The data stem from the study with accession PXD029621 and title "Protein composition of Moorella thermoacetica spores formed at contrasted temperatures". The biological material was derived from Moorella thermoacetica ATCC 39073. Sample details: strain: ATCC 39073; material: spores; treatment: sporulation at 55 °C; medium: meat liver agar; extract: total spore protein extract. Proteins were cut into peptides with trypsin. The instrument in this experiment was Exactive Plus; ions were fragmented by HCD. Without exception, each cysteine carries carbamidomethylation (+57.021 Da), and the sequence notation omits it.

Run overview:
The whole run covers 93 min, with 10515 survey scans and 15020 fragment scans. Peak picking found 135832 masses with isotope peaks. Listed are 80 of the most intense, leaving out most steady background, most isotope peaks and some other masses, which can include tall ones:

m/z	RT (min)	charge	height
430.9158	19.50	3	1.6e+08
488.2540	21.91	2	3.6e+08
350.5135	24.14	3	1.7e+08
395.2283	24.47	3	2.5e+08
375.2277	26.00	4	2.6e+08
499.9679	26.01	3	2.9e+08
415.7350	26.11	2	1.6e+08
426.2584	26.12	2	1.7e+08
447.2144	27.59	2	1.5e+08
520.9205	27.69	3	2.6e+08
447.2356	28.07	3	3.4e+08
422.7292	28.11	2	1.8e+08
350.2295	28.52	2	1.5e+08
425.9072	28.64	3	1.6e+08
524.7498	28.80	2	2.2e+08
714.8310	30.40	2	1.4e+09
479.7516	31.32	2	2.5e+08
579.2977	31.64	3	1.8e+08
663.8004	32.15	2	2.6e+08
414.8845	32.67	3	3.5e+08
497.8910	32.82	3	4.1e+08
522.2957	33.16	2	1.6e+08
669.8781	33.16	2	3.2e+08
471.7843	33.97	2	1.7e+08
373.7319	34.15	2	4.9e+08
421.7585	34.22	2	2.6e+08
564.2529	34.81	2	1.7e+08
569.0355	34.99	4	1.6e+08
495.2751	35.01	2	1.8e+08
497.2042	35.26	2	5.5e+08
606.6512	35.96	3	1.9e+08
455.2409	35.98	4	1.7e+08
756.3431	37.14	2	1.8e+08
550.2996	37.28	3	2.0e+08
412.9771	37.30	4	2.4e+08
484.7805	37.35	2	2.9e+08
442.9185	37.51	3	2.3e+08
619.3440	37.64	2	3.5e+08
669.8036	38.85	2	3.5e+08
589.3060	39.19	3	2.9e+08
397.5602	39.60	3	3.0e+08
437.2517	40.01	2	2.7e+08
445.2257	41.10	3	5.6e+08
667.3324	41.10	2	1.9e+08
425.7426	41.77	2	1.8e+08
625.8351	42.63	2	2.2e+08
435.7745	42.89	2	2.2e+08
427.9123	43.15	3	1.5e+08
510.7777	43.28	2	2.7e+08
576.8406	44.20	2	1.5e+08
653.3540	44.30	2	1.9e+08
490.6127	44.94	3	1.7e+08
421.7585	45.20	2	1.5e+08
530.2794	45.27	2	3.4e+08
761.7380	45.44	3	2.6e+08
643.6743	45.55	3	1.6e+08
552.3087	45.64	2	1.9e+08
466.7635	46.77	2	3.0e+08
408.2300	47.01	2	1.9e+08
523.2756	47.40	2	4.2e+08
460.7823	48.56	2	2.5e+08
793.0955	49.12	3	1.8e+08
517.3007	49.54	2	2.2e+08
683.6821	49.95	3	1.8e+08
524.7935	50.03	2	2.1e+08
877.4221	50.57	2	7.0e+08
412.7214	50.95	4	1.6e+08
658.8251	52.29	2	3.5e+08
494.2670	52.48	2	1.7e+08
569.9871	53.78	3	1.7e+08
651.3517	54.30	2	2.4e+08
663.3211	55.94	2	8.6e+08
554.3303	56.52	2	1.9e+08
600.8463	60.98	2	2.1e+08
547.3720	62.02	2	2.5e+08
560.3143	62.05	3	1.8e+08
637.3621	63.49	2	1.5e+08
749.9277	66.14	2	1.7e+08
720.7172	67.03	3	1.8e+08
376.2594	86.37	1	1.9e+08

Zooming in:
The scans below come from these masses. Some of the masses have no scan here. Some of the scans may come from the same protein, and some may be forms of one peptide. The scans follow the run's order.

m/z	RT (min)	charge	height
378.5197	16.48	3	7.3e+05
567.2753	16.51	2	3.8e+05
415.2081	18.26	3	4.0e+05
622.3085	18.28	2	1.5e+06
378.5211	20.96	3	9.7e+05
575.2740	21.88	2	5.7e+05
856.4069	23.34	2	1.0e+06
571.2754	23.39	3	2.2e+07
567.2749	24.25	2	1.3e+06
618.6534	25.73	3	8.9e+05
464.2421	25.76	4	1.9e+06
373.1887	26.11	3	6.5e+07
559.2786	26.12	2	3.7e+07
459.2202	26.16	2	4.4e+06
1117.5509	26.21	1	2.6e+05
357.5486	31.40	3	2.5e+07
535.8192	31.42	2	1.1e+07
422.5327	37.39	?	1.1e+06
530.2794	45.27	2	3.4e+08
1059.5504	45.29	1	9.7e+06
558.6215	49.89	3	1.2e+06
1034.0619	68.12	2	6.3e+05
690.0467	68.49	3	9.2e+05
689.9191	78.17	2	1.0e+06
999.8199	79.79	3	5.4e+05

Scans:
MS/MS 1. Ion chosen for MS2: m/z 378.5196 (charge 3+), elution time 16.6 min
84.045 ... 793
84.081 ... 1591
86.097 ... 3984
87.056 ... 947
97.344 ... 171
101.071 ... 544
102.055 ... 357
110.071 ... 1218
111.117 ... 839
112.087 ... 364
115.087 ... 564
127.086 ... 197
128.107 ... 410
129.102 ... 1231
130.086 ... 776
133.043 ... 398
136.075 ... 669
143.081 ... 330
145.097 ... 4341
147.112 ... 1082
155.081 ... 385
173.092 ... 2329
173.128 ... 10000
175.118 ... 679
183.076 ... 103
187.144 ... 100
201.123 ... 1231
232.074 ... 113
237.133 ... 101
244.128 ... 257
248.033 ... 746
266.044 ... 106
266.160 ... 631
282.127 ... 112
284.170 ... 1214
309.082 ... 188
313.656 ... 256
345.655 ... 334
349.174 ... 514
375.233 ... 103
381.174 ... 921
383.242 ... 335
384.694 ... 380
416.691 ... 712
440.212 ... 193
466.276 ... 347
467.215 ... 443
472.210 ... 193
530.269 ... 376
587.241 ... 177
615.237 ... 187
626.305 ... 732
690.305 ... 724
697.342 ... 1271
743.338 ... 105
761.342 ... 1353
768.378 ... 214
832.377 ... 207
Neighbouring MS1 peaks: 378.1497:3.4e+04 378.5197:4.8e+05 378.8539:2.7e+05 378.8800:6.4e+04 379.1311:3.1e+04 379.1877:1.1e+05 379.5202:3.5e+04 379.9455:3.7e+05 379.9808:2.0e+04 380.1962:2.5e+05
Interpreted peaks: 84.081 is Imm-K-NH3; 86.097 is Imm-L/I; 110.071 is Imm-H; 115.087 is int(AA-CO); 129.102 is y1-H2O; 130.086 is y1-NH3; 133.043 is Imm-C(cam); 143.081 is int(AA); 145.097 is int(TA-CO); 147.112 is y1; 155.081 is int(TA-H2O); 173.092 is int(TA); 173.128 is a2; 201.123 is b2; 232.074 is int(AC); 237.133 is int(VH); 244.128 is int(TAA); 266.160 is y2-H2O; 284.170 is y2; 313.656 is y5-CH4SO^2+; 345.655 is y5^2+; 349.174 is y6-CH4SO^2+; 381.174 is y6^2+; 383.242 is y3; 384.694 is y7-CH4SO^2+; 416.691 is y7^2+; 466.276 is y4-CH4SO; 467.215 is y8^2+; 530.269 is y4; 626.305 is y5-CH4SO; 690.305 is y5; 697.342 is y6-CH4SO; 761.342 is y6; 768.378 is y7-CH4SO; 832.377 is y7
Rank 1: SLTAACM[Oxidation]VHK - 99%
From: Corrinoid/iron-sulfur protein small subunit (acsD, Q07341)

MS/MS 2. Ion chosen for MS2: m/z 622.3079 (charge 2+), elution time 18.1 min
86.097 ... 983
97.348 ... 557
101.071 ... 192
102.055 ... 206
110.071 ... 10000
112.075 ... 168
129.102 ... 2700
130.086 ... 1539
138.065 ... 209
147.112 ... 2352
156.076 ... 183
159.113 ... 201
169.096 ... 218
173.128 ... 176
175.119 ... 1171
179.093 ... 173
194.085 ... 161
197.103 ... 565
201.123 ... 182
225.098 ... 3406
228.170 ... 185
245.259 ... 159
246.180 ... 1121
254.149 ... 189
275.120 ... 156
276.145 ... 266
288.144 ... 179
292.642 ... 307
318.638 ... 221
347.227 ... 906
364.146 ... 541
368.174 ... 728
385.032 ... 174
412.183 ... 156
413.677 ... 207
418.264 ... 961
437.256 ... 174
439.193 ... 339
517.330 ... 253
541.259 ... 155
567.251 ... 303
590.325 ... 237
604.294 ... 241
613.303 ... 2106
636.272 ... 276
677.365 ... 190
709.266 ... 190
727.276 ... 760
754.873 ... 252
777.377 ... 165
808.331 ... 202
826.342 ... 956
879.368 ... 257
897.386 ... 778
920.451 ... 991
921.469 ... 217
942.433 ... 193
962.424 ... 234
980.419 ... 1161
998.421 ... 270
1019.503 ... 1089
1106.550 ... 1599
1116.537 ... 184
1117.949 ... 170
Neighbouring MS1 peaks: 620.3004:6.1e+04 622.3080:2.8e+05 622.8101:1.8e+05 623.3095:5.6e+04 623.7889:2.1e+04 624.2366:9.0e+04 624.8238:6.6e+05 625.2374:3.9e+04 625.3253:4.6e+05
Interpreted peaks: 101.071 is Imm-Q; 110.071 is Imm-H; 129.102 is y1-H2O; 130.086 is y1-NH3; 147.112 is y1; 173.128 is int(TV-CO); 197.103 is a2; 201.123 is int(TV); 225.098 is b2; 228.170 is y2-H2O; 246.180 is y2; 275.120 is b5-H2O^2+; 347.227 is y3; 364.146 is b6^2+; 413.677 is b7^2+; 418.264 is y4; 439.193 is b4; 517.330 is y5; 567.251 is b5; 613.303 is precursor-H2O^2+; 677.365 is y6; 709.266 is b6-H2O; 727.276 is b6; 808.331 is b7-H2O; 826.342 is b7; 879.368 is b8-H2O; 897.386 is b8; 920.451 is y8; 980.419 is b9-H2O; 998.421 is b9; 1019.503 is y9; 1106.550 is y10
Rank 1: HSVDQCVATVK - 99%
From: Corrinoid/iron-sulfur protein small subunit (acsD, Q07341)

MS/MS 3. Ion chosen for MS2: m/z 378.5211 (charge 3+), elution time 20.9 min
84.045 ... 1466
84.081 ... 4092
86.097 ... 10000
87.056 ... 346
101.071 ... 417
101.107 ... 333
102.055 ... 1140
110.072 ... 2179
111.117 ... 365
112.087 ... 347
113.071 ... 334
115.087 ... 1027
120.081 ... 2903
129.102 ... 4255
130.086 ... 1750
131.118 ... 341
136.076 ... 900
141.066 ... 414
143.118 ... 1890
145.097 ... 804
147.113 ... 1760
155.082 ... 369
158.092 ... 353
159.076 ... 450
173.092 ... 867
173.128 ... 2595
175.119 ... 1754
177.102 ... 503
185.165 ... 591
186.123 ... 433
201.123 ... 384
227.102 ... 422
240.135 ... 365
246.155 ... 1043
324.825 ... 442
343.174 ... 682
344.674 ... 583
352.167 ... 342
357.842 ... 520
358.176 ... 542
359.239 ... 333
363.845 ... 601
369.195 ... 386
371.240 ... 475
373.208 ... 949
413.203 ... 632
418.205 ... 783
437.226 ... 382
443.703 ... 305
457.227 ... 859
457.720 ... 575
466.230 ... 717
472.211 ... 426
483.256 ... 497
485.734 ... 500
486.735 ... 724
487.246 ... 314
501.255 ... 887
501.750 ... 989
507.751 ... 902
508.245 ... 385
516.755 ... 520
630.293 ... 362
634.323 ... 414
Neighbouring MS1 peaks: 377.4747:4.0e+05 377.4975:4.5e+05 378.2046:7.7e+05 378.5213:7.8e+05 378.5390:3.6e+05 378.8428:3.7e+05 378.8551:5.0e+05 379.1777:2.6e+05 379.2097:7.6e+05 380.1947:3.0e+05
Interpreted peaks: 84.081 is Imm-K-NH3; 86.097 is Imm-L/I; 101.107 is Imm-K; 110.072 is Imm-H; 129.102 is y1-H2O; 130.086 is y1-NH3; 147.113 is y1; 173.128 is a2; 201.123 is b2; 373.208 is b4
Rank 1: SLTAACM[Oxidation]VHK - 80%
From: Corrinoid/iron-sulfur protein small subunit (acsD, Q07341), if the peptide is right

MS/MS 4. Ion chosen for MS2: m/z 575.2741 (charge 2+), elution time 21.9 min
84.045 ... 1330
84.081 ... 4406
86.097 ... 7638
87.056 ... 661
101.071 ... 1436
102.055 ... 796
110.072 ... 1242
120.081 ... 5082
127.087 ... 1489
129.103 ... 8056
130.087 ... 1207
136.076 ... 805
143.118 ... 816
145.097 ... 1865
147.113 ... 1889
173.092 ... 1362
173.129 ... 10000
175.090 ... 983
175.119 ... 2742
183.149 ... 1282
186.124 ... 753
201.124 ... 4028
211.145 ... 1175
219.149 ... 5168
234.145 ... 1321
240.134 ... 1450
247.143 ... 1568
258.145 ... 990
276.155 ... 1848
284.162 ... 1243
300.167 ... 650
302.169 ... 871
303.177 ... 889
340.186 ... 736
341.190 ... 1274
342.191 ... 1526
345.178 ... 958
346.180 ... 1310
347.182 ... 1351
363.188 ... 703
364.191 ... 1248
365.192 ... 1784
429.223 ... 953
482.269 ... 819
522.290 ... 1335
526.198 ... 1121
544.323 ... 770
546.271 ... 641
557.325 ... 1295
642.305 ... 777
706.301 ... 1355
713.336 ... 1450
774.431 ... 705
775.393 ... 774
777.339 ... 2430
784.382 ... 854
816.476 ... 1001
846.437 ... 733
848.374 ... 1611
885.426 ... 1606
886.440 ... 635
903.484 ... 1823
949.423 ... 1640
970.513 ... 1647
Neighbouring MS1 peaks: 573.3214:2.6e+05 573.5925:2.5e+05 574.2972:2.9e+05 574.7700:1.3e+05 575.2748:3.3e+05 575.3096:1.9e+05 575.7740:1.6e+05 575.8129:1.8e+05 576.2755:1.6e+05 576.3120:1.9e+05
Relative to scan 1, the neutral mass is about 16.00 Da heavier. The peaks in common include that scan's b2 and y1. Moved by the same mass: scan 1's y2 to 300.167, y4 to 546.271, y5 to 706.301, y6 to 777.339, y7 to 848.374.
Interpreted peaks: 84.081 is Imm-K-NH3; 86.097 is Imm-L/I; 110.072 is Imm-H; 129.103 is y1-H2O; 130.087 is y1-NH3; 147.113 is y1; 173.129 is a2; 201.124 is b2; 284.162 is b3-H2O; 300.167 is y2; 302.169 is b3; 482.269 is y4-CH4SO; 546.271 is y4; 642.305 is y5-CH4SO; 706.301 is y5; 713.336 is y6-CH4SO; 777.339 is y6; 784.382 is y7-CH4SO; 848.374 is y7; 885.426 is y8-CH4SO; 949.423 is y8
Rank 1: SLTAACM[Oxidation]VH[Oxidation]K - 90%
From: Corrinoid/iron-sulfur protein small subunit (acsD, Q07341)

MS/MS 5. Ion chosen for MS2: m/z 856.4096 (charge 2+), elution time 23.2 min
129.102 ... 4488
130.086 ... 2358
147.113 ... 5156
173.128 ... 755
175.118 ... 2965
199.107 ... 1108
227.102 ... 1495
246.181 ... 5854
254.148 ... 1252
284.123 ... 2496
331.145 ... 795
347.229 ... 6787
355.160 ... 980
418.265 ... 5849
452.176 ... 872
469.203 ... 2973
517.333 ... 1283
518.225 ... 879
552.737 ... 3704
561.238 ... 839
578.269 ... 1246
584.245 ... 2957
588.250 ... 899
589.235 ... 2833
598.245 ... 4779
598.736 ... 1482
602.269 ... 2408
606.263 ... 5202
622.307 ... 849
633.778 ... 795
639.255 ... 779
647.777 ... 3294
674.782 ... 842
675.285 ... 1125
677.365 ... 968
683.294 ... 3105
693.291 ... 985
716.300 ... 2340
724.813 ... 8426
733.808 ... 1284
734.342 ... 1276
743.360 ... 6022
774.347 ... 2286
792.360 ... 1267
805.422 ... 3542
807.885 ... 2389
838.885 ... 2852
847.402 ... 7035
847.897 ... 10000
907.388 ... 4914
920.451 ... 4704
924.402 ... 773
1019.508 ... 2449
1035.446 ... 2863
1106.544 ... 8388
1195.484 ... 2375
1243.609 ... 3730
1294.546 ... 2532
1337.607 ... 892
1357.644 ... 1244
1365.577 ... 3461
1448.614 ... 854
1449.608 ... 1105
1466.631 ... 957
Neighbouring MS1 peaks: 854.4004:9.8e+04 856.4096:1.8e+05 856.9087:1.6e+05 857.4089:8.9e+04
Compared with scan 2, the neutral mass is about 468.20 Da heavier. Shared peaks include scan 2's y2, y3, y4, y5, y6, y8, y9 and y10. Shifted by that mass, divided by the ion's charge: that scan's b2 to 693.291 (b7 here), b4 to 907.388 (b9 here), b5 to 1035.446 (b10 here), b6 to 1195.484 (b11 here), b6^2+ to 598.245 (b11^2+ here).
Interpreted peaks: 129.102 is y1-H2O; 130.086 is y1-NH3; 147.113 is y1; 199.107 is a2; 227.102 is b2; 246.181 is y2; 284.123 is b3; 331.145 is int(CVA); 347.229 is y3; 355.160 is b4; 418.265 is y4; 452.176 is b5-NH3; 469.203 is b5; 517.333 is y5; 518.225 is b10^2+; 578.269 is a6; 588.250 is b6-H2O; 589.235 is b6-NH3; 598.245 is b11^2+; 606.263 is b6; 622.307 is y11^2+; 639.255 is b12-NH3^2+; 647.777 is b12^2+; 674.782 is b13-NH3^2+; 675.285 is b7-H2O; 677.365 is y6; 683.294 is b13^2+; 693.291 is b7; 724.813 is b14-H2O^2+; 743.360 is y14^2+; 774.347 is b8-H2O; 792.360 is b8; 805.422 is y7; 807.885 is y15^2+; 847.402 is precursor-H2O^2+; 847.897 is precursor-NH3^2+; 907.388 is b9; 920.451 is y8; 1019.508 is y9; 1035.446 is b10; 1106.544 is y10; 1195.484 is b11; 1243.609 is y11; 1294.546 is b12; 1357.644 is y12; 1365.577 is b13; 1448.614 is b14-H2O; 1449.608 is b14-NH3; 1466.631 is b14
Rank 1: PEGANHSVDQCVATVK - 99%
From: Corrinoid/iron-sulfur protein small subunit (acsD, Q07341)

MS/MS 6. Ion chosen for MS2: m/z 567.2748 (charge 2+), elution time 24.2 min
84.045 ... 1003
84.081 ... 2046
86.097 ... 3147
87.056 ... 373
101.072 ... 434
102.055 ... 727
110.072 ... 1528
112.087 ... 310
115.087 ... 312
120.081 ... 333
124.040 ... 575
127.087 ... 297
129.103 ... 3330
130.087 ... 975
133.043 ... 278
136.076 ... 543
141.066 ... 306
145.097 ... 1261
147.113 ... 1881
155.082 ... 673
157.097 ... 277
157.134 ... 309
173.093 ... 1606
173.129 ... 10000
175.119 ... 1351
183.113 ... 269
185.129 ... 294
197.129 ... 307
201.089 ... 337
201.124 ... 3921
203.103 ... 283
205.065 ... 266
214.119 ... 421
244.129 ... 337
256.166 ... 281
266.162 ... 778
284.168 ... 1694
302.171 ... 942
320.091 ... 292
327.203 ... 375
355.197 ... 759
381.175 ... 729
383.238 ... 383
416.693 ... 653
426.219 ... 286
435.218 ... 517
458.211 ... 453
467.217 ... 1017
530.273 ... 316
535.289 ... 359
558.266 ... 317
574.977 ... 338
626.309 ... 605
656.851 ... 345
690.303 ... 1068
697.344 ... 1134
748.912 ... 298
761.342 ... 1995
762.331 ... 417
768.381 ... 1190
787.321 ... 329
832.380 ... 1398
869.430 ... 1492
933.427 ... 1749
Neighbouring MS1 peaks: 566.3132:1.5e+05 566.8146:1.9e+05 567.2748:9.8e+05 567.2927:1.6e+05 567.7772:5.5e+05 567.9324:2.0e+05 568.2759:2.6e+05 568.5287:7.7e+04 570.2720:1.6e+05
Same neutral mass as scan 1, in a different charge state, but 8 min later. Shared peaks include scan 1's y3, y4, y5, y6, y6^2+, y7, y7^2+ and y8^2+.
Interpreted peaks: 84.081 is Imm-K-NH3; 86.097 is Imm-L/I; 110.072 is Imm-H; 129.103 is y1-H2O; 130.087 is y1-NH3; 133.043 is Imm-C(cam); 145.097 is int(TA-CO); 147.113 is y1; 155.082 is int(TA-H2O); 173.093 is int(TA); 173.129 is a2; 183.113 is b2-H2O; 201.124 is b2; 244.129 is int(TAA); 266.162 is y2-H2O; 284.168 is y2; 302.171 is b3; 355.197 is b4-H2O; 381.175 is y6^2+; 383.238 is y3; 416.693 is y7^2+; 435.218 is y8-CH4SO^2+; 458.211 is y8-H2O^2+; 467.217 is y8^2+; 530.273 is y4; 558.266 is precursor-H2O^2+; 626.309 is y5-CH4SO; 690.303 is y5; 697.344 is y6-CH4SO; 761.342 is y6; 768.381 is y7-CH4SO; 832.380 is y7; 869.430 is y8-CH4SO; 933.427 is y8
Rank 1: SLTAACM[Oxidation]VHK - 99%
From: Corrinoid/iron-sulfur protein small subunit (acsD, Q07341)

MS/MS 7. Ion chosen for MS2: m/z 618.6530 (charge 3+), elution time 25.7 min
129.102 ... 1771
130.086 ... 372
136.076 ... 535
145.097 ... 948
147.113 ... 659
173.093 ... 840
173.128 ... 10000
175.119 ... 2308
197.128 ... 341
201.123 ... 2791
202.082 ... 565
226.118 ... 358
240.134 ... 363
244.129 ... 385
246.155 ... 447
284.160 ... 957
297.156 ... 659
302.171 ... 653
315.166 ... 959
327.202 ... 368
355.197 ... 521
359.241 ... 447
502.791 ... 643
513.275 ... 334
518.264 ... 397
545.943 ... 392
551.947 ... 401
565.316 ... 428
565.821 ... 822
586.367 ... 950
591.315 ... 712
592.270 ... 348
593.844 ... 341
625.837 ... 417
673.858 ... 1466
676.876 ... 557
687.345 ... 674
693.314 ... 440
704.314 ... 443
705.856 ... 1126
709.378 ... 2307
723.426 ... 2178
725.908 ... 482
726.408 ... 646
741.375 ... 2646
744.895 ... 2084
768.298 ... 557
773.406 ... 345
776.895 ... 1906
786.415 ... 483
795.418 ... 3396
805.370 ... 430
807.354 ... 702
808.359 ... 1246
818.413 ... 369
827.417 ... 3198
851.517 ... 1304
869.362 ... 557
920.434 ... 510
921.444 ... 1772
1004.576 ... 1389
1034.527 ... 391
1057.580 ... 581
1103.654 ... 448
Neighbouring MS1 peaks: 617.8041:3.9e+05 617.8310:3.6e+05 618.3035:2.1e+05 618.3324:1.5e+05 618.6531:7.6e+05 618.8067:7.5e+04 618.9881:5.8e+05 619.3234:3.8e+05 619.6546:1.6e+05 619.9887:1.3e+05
Against scan 4, the neutral mass is about 704.40 Da heavier. The peaks in common include that scan's b2 and b3. Shifted by that mass: scan 4's y1 to 851.517 (y7 here), y2 to 1004.576 (y8 here).
Interpreted peaks: 145.097 is int(TA-CO); 173.093 is int(TA); 173.128 is a2; 175.119 is y1; 201.123 is b2; 226.118 is int(TAA-H2O); 244.129 is int(TAA); 246.155 is y2; 284.160 is b3-H2O; 302.171 is b3; 355.197 is b4-H2O; 359.241 is y3; 502.791 is y8^2+; 518.264 is y13^3+; 551.947 is y14^3+; 586.367 is y5; 593.844 is y10-CH4SO^2+; 625.837 is y10^2+; 673.858 is y11-CH4SO^2+; 705.856 is y11^2+; 709.378 is y12-CH4SO^2+; 723.426 is y6; 741.375 is y12^2+; 744.895 is y13-CH4SO^2+; 776.895 is y13^2+; 795.418 is y14-CH4SO^2+; 818.413 is y14-H2O^2+; 827.417 is y14^2+; 851.517 is y7; 1004.576 is y8
Rank 1: SLTAACM[Oxidation]VH[Oxidation]KHNIIAR - 90%
From: Corrinoid/iron-sulfur protein small subunit (acsD, Q07341)

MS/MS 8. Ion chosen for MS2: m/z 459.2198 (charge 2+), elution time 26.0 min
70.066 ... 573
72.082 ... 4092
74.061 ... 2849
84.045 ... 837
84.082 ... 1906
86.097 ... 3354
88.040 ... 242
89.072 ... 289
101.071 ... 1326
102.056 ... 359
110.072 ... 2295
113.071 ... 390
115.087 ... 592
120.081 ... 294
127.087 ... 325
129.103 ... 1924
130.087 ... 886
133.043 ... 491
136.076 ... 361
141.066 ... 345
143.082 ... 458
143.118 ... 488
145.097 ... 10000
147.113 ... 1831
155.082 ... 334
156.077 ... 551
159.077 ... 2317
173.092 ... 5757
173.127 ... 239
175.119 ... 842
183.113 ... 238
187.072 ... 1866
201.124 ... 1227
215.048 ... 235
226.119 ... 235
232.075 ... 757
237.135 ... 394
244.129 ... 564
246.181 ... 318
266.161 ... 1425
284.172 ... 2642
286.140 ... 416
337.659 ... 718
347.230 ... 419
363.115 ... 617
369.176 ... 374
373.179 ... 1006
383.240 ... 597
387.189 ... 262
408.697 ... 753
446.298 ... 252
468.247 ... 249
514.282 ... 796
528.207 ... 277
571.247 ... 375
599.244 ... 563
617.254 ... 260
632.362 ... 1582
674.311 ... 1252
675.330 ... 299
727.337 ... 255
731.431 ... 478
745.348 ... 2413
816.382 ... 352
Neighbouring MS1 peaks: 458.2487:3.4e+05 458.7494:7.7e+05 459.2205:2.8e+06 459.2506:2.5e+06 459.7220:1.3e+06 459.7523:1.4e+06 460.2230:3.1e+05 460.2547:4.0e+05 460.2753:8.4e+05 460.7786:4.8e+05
Against scan 6, this peptide measures about 216.11 Da lighter. Shared peaks include scan 6's y1, y2 and y3.
Interpreted peaks: 72.082 is Imm-V; 74.061 is a1; 84.082 is Imm-K-NH3; 110.072 is Imm-H; 115.087 is int(AA-CO); 129.103 is y1-H2O; 130.087 is y1-NH3; 133.043 is Imm-C(cam); 143.082 is int(AA); 145.097 is a2; 147.113 is y1; 155.082 is b2-H2O; 173.092 is b2; 226.119 is b3-H2O; 232.075 is int(AC); 237.135 is int(VH); 244.129 is b3; 266.161 is y2-H2O; 284.172 is y2; 337.659 is y5^2+; 363.115 is int(ACM); 373.179 is y6^2+; 383.240 is y3; 408.697 is y7^2+; 514.282 is y4; 528.207 is int(CMVH); 674.311 is y5; 745.348 is y6; 816.382 is y7
Rank 1: TAACMVHK - 99%
From: Corrinoid/iron-sulfur protein small subunit (acsD, Q07341)

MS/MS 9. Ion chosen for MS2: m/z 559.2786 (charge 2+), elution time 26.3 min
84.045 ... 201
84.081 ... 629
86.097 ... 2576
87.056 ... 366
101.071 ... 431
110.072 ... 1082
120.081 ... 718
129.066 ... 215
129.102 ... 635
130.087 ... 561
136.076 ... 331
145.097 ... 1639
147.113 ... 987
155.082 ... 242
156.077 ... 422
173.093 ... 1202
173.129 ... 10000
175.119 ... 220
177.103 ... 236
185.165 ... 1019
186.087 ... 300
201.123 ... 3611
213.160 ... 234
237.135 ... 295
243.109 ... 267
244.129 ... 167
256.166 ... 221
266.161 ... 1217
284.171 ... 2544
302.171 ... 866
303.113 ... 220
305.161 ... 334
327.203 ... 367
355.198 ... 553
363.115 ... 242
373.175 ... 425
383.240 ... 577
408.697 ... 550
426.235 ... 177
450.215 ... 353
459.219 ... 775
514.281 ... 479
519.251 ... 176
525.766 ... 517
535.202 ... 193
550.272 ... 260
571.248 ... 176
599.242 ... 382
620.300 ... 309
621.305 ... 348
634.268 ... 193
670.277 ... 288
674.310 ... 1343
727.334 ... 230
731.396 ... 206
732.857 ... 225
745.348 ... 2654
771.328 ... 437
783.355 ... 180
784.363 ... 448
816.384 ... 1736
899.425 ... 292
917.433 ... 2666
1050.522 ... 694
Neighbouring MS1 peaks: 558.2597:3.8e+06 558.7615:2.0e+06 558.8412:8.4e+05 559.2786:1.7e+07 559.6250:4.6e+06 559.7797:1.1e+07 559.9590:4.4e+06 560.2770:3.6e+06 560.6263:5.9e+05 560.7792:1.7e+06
Relative to scan 6, the neutral mass is about 15.99 Da lighter. Shared peaks include scan 6's b2, b3, y1, y2 and y3. Shifted by that mass, divided by the ion's charge: scan 6's y4 to 514.281, y5 to 674.310, y6 to 745.348, y6^2+ to 373.175, y7 to 816.384.
Interpreted peaks: 84.081 is Imm-K-NH3; 86.097 is Imm-L/I; 110.072 is Imm-H; 129.102 is y1-H2O; 130.087 is y1-NH3; 145.097 is int(TA-CO); 147.113 is y1; 155.082 is int(TA-H2O); 173.093 is int(TA); 173.129 is a2; 201.123 is b2; 237.135 is int(VH); 244.129 is int(TAA); 266.161 is y2-H2O; 284.171 is y2; 302.171 is b3; 303.113 is int(AAC); 355.198 is b4-H2O; 363.115 is int(ACM); 373.175 is y6^2+; 383.240 is y3; 408.697 is y7^2+; 426.235 is b5-H2O; 450.215 is y8-H2O^2+; 459.219 is y8^2+; 514.281 is y4; 550.272 is precursor-H2O^2+; 674.310 is y5; 745.348 is y6; 816.384 is y7; 899.425 is y8-H2O; 917.433 is y8
Rank 1: SLTAACMVHK - 99%
From: Corrinoid/iron-sulfur protein small subunit (acsD, Q07341)

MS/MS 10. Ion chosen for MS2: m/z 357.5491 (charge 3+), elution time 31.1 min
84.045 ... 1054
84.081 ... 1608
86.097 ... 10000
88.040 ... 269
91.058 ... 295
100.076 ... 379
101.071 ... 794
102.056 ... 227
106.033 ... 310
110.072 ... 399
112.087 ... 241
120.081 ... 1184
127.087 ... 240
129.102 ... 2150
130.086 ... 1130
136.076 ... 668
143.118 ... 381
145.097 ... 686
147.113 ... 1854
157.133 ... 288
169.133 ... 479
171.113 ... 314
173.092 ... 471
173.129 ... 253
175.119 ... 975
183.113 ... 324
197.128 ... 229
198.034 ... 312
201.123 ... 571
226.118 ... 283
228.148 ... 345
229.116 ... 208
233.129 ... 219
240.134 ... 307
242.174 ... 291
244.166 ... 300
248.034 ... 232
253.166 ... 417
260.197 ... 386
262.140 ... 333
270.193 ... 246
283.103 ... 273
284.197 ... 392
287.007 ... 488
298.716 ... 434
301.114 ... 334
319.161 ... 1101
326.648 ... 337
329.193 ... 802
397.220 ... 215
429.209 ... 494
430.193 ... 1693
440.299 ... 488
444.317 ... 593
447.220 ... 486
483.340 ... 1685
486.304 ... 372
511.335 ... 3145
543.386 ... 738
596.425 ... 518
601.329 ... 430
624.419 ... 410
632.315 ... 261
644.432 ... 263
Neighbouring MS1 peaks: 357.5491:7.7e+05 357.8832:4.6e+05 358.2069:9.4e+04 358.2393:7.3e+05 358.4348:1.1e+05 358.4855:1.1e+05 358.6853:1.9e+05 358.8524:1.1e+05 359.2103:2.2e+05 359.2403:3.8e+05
Interpreted peaks: 84.045 is Imm-Q-NH3; 84.081 is Imm-K-NH3; 86.097 is Imm-L/I; 88.040 is Imm-D; 101.071 is Imm-Q; 112.087 is Imm-R-NH3; 127.087 is b2-NH3^2+; 129.102 is y1-H2O; 130.086 is y1-NH3; 143.118 is int(LG-CO); 147.113 is y1; 171.113 is int(LG); 253.166 is b2-NH3; 262.140 is y2; 270.193 is b2; 301.114 is int(QGD); 319.161 is y3; 429.209 is y4-H2O; 430.193 is y4-NH3; 440.299 is b4; 447.220 is y4; 483.340 is a5; 511.335 is b5; 596.425 is a6; 624.419 is b6
Rank 1: IRLGALQGDK - 99%
From: Corrinoid/iron-sulfur protein small subunit (acsD, Q07341)

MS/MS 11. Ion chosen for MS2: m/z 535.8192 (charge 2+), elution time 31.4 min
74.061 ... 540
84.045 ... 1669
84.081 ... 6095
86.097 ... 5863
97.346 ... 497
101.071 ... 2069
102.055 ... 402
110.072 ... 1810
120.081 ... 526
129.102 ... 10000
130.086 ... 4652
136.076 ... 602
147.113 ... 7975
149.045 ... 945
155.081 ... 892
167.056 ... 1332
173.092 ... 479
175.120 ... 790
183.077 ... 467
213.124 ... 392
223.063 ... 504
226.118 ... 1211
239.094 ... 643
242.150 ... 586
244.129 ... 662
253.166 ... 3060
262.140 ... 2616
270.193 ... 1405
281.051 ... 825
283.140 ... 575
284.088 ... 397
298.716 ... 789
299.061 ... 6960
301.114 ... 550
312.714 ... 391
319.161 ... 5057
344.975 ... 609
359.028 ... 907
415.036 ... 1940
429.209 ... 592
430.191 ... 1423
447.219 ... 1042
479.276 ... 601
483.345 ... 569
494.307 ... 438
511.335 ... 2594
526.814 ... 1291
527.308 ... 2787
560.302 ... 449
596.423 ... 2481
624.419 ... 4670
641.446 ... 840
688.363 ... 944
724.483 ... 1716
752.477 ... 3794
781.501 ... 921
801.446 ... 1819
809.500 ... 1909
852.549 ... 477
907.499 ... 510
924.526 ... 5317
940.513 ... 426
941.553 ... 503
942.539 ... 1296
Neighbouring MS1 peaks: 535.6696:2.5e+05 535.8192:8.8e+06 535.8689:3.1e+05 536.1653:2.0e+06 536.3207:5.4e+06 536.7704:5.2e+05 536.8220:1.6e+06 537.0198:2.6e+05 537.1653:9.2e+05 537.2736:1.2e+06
The same neutral mass as scan 10, at another charge and at about the same time. Shared peaks include that scan's b2, b5, b6, y1, y2, y3 and y4.
Interpreted peaks: 84.045 is Imm-Q-NH3; 84.081 is Imm-K-NH3; 86.097 is Imm-L/I; 101.071 is Imm-Q; 129.102 is y1-H2O; 130.086 is y1-NH3; 147.113 is y1; 242.150 is int(LQ); 244.129 is y2-H2O; 253.166 is b2-NH3; 262.140 is y2; 270.193 is b2; 301.114 is int(QGD); 312.714 is b6^2+; 319.161 is y3; 429.209 is y4-H2O; 430.191 is y4-NH3; 447.219 is y4; 479.276 is y9^2+; 494.307 is b5-NH3; 511.335 is b5; 526.814 is precursor-H2O^2+; 527.308 is precursor-NH3^2+; 560.302 is y5; 596.423 is a6; 624.419 is b6; 688.363 is y7; 724.483 is a7; 752.477 is b7; 781.501 is a8; 801.446 is y8; 809.500 is b8; 907.499 is b9-NH3; 924.526 is b9; 940.513 is y9-NH3
Rank 1: IRLGALQGDK - 99%
From: Corrinoid/iron-sulfur protein small subunit (acsD, Q07341)

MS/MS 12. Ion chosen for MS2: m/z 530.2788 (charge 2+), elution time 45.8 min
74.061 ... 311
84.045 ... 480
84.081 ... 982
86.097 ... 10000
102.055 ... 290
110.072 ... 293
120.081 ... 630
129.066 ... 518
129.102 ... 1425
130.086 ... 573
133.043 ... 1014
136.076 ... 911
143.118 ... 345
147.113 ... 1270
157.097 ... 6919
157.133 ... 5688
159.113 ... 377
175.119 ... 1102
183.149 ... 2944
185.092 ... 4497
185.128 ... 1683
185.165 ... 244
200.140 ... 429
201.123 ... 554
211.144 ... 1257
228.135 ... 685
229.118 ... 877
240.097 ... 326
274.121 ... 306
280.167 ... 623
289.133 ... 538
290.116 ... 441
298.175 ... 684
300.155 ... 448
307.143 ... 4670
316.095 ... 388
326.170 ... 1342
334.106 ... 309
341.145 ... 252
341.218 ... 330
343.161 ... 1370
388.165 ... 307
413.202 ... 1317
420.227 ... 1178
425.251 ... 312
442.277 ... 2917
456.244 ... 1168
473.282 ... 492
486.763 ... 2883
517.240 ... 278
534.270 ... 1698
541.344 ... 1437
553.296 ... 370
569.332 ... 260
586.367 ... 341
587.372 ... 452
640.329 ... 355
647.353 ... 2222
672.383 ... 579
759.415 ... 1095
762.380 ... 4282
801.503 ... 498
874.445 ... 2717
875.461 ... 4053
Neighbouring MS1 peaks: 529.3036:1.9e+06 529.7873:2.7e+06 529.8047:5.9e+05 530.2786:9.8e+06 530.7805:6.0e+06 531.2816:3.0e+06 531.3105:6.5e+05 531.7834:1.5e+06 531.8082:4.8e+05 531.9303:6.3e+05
Interpreted peaks: 84.081 is Imm-K-NH3; 86.097 is Imm-L/I; 129.102 is y1-H2O; 130.086 is y1-NH3; 133.043 is Imm-C(cam); 147.113 is y1; 157.097 is a2; 183.149 is int(PL-CO); 185.092 is b2; 200.140 is int(IN-CO); 201.123 is int(LD-CO); 211.144 is int(PL); 228.135 is int(IN); 229.118 is int(LD); 274.121 is int(IC); 280.167 is b3-H2O; 289.133 is y2-H2O; 290.116 is y2-NH3; 298.175 is b3; 307.143 is y2; 326.170 is int(PLD); 341.218 is int(INI); 343.161 is int(DIN); 388.165 is int(NIC); 413.202 is b4; 420.227 is y3; 456.244 is int(LDIN); 486.763 is y8^2+; 517.240 is y4-NH3; 534.270 is y4; 553.296 is int(PLDIN); 640.329 is b6; 647.353 is y5; 762.380 is y6; 875.461 is y7
Rank 1: SPLDINICK - 99%
From: Corrinoid/iron-sulfur protein small subunit (acsD, Q07341)

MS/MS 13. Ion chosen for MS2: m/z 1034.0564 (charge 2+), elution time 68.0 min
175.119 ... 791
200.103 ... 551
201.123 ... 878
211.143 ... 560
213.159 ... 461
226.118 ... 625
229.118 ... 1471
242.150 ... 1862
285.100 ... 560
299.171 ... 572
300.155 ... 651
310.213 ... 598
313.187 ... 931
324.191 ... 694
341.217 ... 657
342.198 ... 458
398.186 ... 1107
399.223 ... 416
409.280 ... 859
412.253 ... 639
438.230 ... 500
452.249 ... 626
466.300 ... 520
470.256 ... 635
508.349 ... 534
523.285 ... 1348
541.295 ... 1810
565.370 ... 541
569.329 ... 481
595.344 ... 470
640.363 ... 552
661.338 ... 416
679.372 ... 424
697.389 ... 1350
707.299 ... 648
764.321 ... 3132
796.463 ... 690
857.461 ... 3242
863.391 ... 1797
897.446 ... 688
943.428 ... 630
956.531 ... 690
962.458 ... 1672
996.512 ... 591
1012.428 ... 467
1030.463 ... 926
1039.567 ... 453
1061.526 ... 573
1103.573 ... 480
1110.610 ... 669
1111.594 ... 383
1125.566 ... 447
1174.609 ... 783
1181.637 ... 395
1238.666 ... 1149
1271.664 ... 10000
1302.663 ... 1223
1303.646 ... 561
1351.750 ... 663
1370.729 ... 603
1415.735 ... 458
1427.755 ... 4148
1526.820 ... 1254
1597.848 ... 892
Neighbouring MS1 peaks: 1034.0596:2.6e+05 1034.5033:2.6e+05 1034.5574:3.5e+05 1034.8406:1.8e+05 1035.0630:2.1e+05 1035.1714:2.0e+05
Interpreted peaks: 200.103 is int(QA); 201.123 is a2; 211.143 is int(PL); 213.159 is int(VL); 229.118 is b2; 242.150 is int(LQ); 299.171 is int(QAV); 310.213 is int(VPL); 313.187 is int(LQA); 324.191 is b3-H2O; 341.217 is int(VLQ); 342.198 is b3; 409.280 is int(VPLV); 412.253 is int(VLQA); 452.249 is b4-H2O; 470.256 is b4; 508.349 is int(PLVVV); 523.285 is b5-H2O; 541.295 is b5; 565.370 is int(PLVVVG); 640.363 is b6; 679.372 is b7-H2O; 697.389 is b7; 707.299 is y6; 764.321 is y7; 796.463 is b8; 863.391 is y8; 962.458 is y9; 1061.526 is y10; 1174.609 is y11; 1271.664 is y12; 1370.729 is y13; 1427.755 is y14; 1526.820 is y15; 1597.848 is y16
Rank 1: EVLQAVGVPLVVVGCGDVEK - 99%
From: Corrinoid/iron-sulfur protein small subunit (acsD, Q07341)
Looks chimeric with: M[Oxidation]HIPDGYLSPQTCAVLGAAM[Oxidation]VPVWGTAAR/3 at m/z 1034.51, with 175.119 is y1; 285.100 is b2; 398.186 is b3; 661.338 is y6; 857.461 is y8; 943.428 is b8; 956.531 is y9; 1030.463 is b9; 1302.663 is y13; 1415.735 is y14

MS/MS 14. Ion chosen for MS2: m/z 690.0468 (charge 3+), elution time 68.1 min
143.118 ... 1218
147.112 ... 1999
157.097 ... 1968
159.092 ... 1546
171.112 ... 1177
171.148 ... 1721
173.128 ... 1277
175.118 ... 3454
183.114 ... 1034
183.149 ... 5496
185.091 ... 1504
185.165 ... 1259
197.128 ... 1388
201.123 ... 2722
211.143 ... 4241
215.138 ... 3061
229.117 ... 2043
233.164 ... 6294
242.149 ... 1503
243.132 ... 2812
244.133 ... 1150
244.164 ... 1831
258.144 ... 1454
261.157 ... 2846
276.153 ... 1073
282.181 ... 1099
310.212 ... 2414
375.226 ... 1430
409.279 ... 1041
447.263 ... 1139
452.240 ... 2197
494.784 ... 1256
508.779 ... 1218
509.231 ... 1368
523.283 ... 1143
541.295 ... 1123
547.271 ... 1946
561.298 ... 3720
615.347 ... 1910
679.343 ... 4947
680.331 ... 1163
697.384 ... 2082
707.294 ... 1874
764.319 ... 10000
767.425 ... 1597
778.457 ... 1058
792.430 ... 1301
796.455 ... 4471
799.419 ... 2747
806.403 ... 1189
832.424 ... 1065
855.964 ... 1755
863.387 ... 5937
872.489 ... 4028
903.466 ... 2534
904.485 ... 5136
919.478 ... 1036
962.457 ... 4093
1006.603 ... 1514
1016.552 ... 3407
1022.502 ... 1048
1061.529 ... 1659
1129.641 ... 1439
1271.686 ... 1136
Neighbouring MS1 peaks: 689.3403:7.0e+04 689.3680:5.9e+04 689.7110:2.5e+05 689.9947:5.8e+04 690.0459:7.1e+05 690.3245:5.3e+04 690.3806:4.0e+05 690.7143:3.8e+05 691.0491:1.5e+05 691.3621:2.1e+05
Interpreted peaks: 147.112 is y1; 201.123 is a2; 229.117 is b2; 258.144 is y2-H2O; 276.153 is y2; 310.212 is int(VPL); 375.226 is y3; 409.279 is int(VPLV); 523.283 is b5-H2O; 541.295 is b5; 547.271 is y5; 697.384 is b7; 707.294 is y6; 764.319 is y7; 796.455 is b8; 799.419 is y16^2+; 863.387 is y8; 962.457 is y9; 1006.603 is b10; 1061.529 is y10
Rank 1: EVLQAVGVPLVVVGCGDVEK via the M+1 peak - 99%
From: Corrinoid/iron-sulfur protein small subunit (acsD, Q07341)

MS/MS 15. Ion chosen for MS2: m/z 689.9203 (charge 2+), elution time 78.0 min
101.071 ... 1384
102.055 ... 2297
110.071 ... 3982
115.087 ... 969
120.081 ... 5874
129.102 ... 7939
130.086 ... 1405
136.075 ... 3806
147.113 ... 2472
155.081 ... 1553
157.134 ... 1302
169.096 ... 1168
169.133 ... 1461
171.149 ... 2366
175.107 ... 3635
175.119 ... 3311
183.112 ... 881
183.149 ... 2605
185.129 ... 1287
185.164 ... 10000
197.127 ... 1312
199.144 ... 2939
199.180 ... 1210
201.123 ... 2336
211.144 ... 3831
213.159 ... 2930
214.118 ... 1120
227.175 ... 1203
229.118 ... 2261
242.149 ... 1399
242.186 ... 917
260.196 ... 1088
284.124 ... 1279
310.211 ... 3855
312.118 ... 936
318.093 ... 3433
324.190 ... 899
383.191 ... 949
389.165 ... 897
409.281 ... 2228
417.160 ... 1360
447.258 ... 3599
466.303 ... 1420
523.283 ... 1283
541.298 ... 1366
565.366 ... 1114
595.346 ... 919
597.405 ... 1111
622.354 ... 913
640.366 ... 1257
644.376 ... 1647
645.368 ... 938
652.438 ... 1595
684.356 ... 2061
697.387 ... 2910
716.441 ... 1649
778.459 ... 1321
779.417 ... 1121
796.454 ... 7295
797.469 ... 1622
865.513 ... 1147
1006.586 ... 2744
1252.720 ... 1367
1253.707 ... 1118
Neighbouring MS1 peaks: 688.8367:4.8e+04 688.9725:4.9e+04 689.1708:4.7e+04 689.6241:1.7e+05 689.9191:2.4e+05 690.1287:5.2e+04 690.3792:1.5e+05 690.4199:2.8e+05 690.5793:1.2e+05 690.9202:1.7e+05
Against scan 13, this peptide measures about 688.27 Da lighter. Recurring here: scan 13's b2, b5, b6, b7 and b8.
Interpreted peaks: 101.071 is Imm-Q; 102.055 is a1; 175.107 is y2; 201.123 is a2; 229.118 is b2; 310.211 is int(VPL); 324.190 is b3-H2O; 409.281 is int(VPLV); 523.283 is b5-H2O; 541.298 is b5; 622.354 is b6-H2O; 640.366 is b6; 697.387 is b7; 796.454 is b8; 1006.586 is b10
Rank 1: EVLQAVGVPLVVVG - 99%
From: Corrinoid/iron-sulfur protein small subunit (acsD, Q07341)

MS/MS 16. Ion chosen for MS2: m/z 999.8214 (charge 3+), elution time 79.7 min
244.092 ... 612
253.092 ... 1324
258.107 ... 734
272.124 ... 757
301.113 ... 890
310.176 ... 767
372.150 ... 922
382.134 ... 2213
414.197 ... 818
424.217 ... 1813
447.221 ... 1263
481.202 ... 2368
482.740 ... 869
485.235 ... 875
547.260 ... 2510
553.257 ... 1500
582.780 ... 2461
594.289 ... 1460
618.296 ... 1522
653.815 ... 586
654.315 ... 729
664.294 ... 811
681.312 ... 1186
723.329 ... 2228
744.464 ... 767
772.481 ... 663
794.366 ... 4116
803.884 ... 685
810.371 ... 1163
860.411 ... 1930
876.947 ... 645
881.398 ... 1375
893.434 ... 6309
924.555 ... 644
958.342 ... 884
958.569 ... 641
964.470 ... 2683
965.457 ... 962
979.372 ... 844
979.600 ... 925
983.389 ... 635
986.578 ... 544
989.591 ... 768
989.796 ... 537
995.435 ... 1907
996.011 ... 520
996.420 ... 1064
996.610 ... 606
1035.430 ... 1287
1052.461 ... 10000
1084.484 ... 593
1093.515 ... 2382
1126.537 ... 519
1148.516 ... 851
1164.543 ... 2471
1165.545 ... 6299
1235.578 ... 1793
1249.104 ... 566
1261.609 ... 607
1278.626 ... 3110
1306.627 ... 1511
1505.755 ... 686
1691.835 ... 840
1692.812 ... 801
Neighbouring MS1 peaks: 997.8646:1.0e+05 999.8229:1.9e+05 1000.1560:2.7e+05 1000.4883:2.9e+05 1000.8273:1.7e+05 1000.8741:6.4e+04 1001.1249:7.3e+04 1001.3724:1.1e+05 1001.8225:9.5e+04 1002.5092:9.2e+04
Interpreted peaks: 244.092 is int(EN); 253.092 is b2; 258.107 is int(EQ); 272.124 is int(AEA); 301.113 is int(GEN); 310.176 is y2; 372.150 is int(QEN); 382.134 is b3; 414.197 is int(GENL); 424.217 is y3; 447.221 is b8^2+; 481.202 is b4; 482.740 is b9^2+; 547.260 is b10^2+; 553.257 is y4; 582.780 is b11^2+; 594.289 is b5; 618.296 is b12^2+; 653.815 is b13^2+; 654.315 is b13^2+ isotope; 664.294 is y5-NH3; 681.312 is y5; 723.329 is b6; 794.366 is b7; 860.411 is b17^2+; 881.398 is y7; 893.434 is b8; 964.470 is b9; 995.435 is y8; 1035.430 is y9-NH3; 1052.461 is y9; 1093.515 is b10; 1148.516 is y10-NH3; 1164.543 is b11; 1165.545 is y10; 1235.578 is b12; 1261.609 is y11-NH3; 1278.626 is y11; 1306.627 is b13; 1505.755 is y13; 1691.835 is y15
Rank 1: DHEVLEAVAEAAAGENLLLGNAEQENYK - 99%
From: Corrinoid/iron-sulfur protein small subunit (acsD, Q07341)

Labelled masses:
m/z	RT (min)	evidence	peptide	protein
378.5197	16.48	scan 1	SLTAACM[Oxidation]VHK	acsD
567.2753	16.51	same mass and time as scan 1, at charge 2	SLTAACM[Oxidation]VHK	acsD
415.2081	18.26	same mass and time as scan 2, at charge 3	HSVDQCVATVK	acsD
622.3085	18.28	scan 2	HSVDQCVATVK	acsD
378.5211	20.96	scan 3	SLTAACM[Oxidation]VHK (uncertain)	acsD, if the peptide is right
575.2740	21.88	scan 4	SLTAACM[Oxidation]VH[Oxidation]K	acsD
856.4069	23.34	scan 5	PEGANHSVDQCVATVK	acsD
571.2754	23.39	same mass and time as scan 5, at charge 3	PEGANHSVDQCVATVK	acsD
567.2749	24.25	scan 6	SLTAACM[Oxidation]VHK	acsD
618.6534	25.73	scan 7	SLTAACM[Oxidation]VH[Oxidation]KHNIIAR	acsD
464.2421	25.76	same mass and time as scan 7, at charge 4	SLTAACM[Oxidation]VH[Oxidation]KHNIIAR	acsD
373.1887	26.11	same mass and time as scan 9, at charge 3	SLTAACMVHK	acsD
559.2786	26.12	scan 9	SLTAACMVHK	acsD
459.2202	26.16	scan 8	TAACMVHK	acsD
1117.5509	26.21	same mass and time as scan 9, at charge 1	SLTAACMVHK	acsD
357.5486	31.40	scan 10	IRLGALQGDK	acsD
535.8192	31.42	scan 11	IRLGALQGDK	acsD
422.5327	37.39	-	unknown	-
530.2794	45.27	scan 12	SPLDINICK	acsD
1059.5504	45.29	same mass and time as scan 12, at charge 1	SPLDINICK	acsD
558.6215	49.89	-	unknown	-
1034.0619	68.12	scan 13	EVLQAVGVPLVVVGCGDVEK	acsD
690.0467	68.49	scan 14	EVLQAVGVPLVVVGCGDVEK via the M+1 peak	acsD
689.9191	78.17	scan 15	EVLQAVGVPLVVVG	acsD
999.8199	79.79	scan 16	DHEVLEAVAEAAAGENLLLGNAEQENYK	acsD

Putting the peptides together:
- Scans 1, 2, 4, 5, 6, 7, 8, 9, 10, 11, 12, 13, 14, 15 and 16: 10 peptides of Corrinoid/iron-sulfur protein small subunit (acsD, Q07341). These scans cover residues 107-195 and 234-243 of its 323 residues. Scan 3 may belong here too.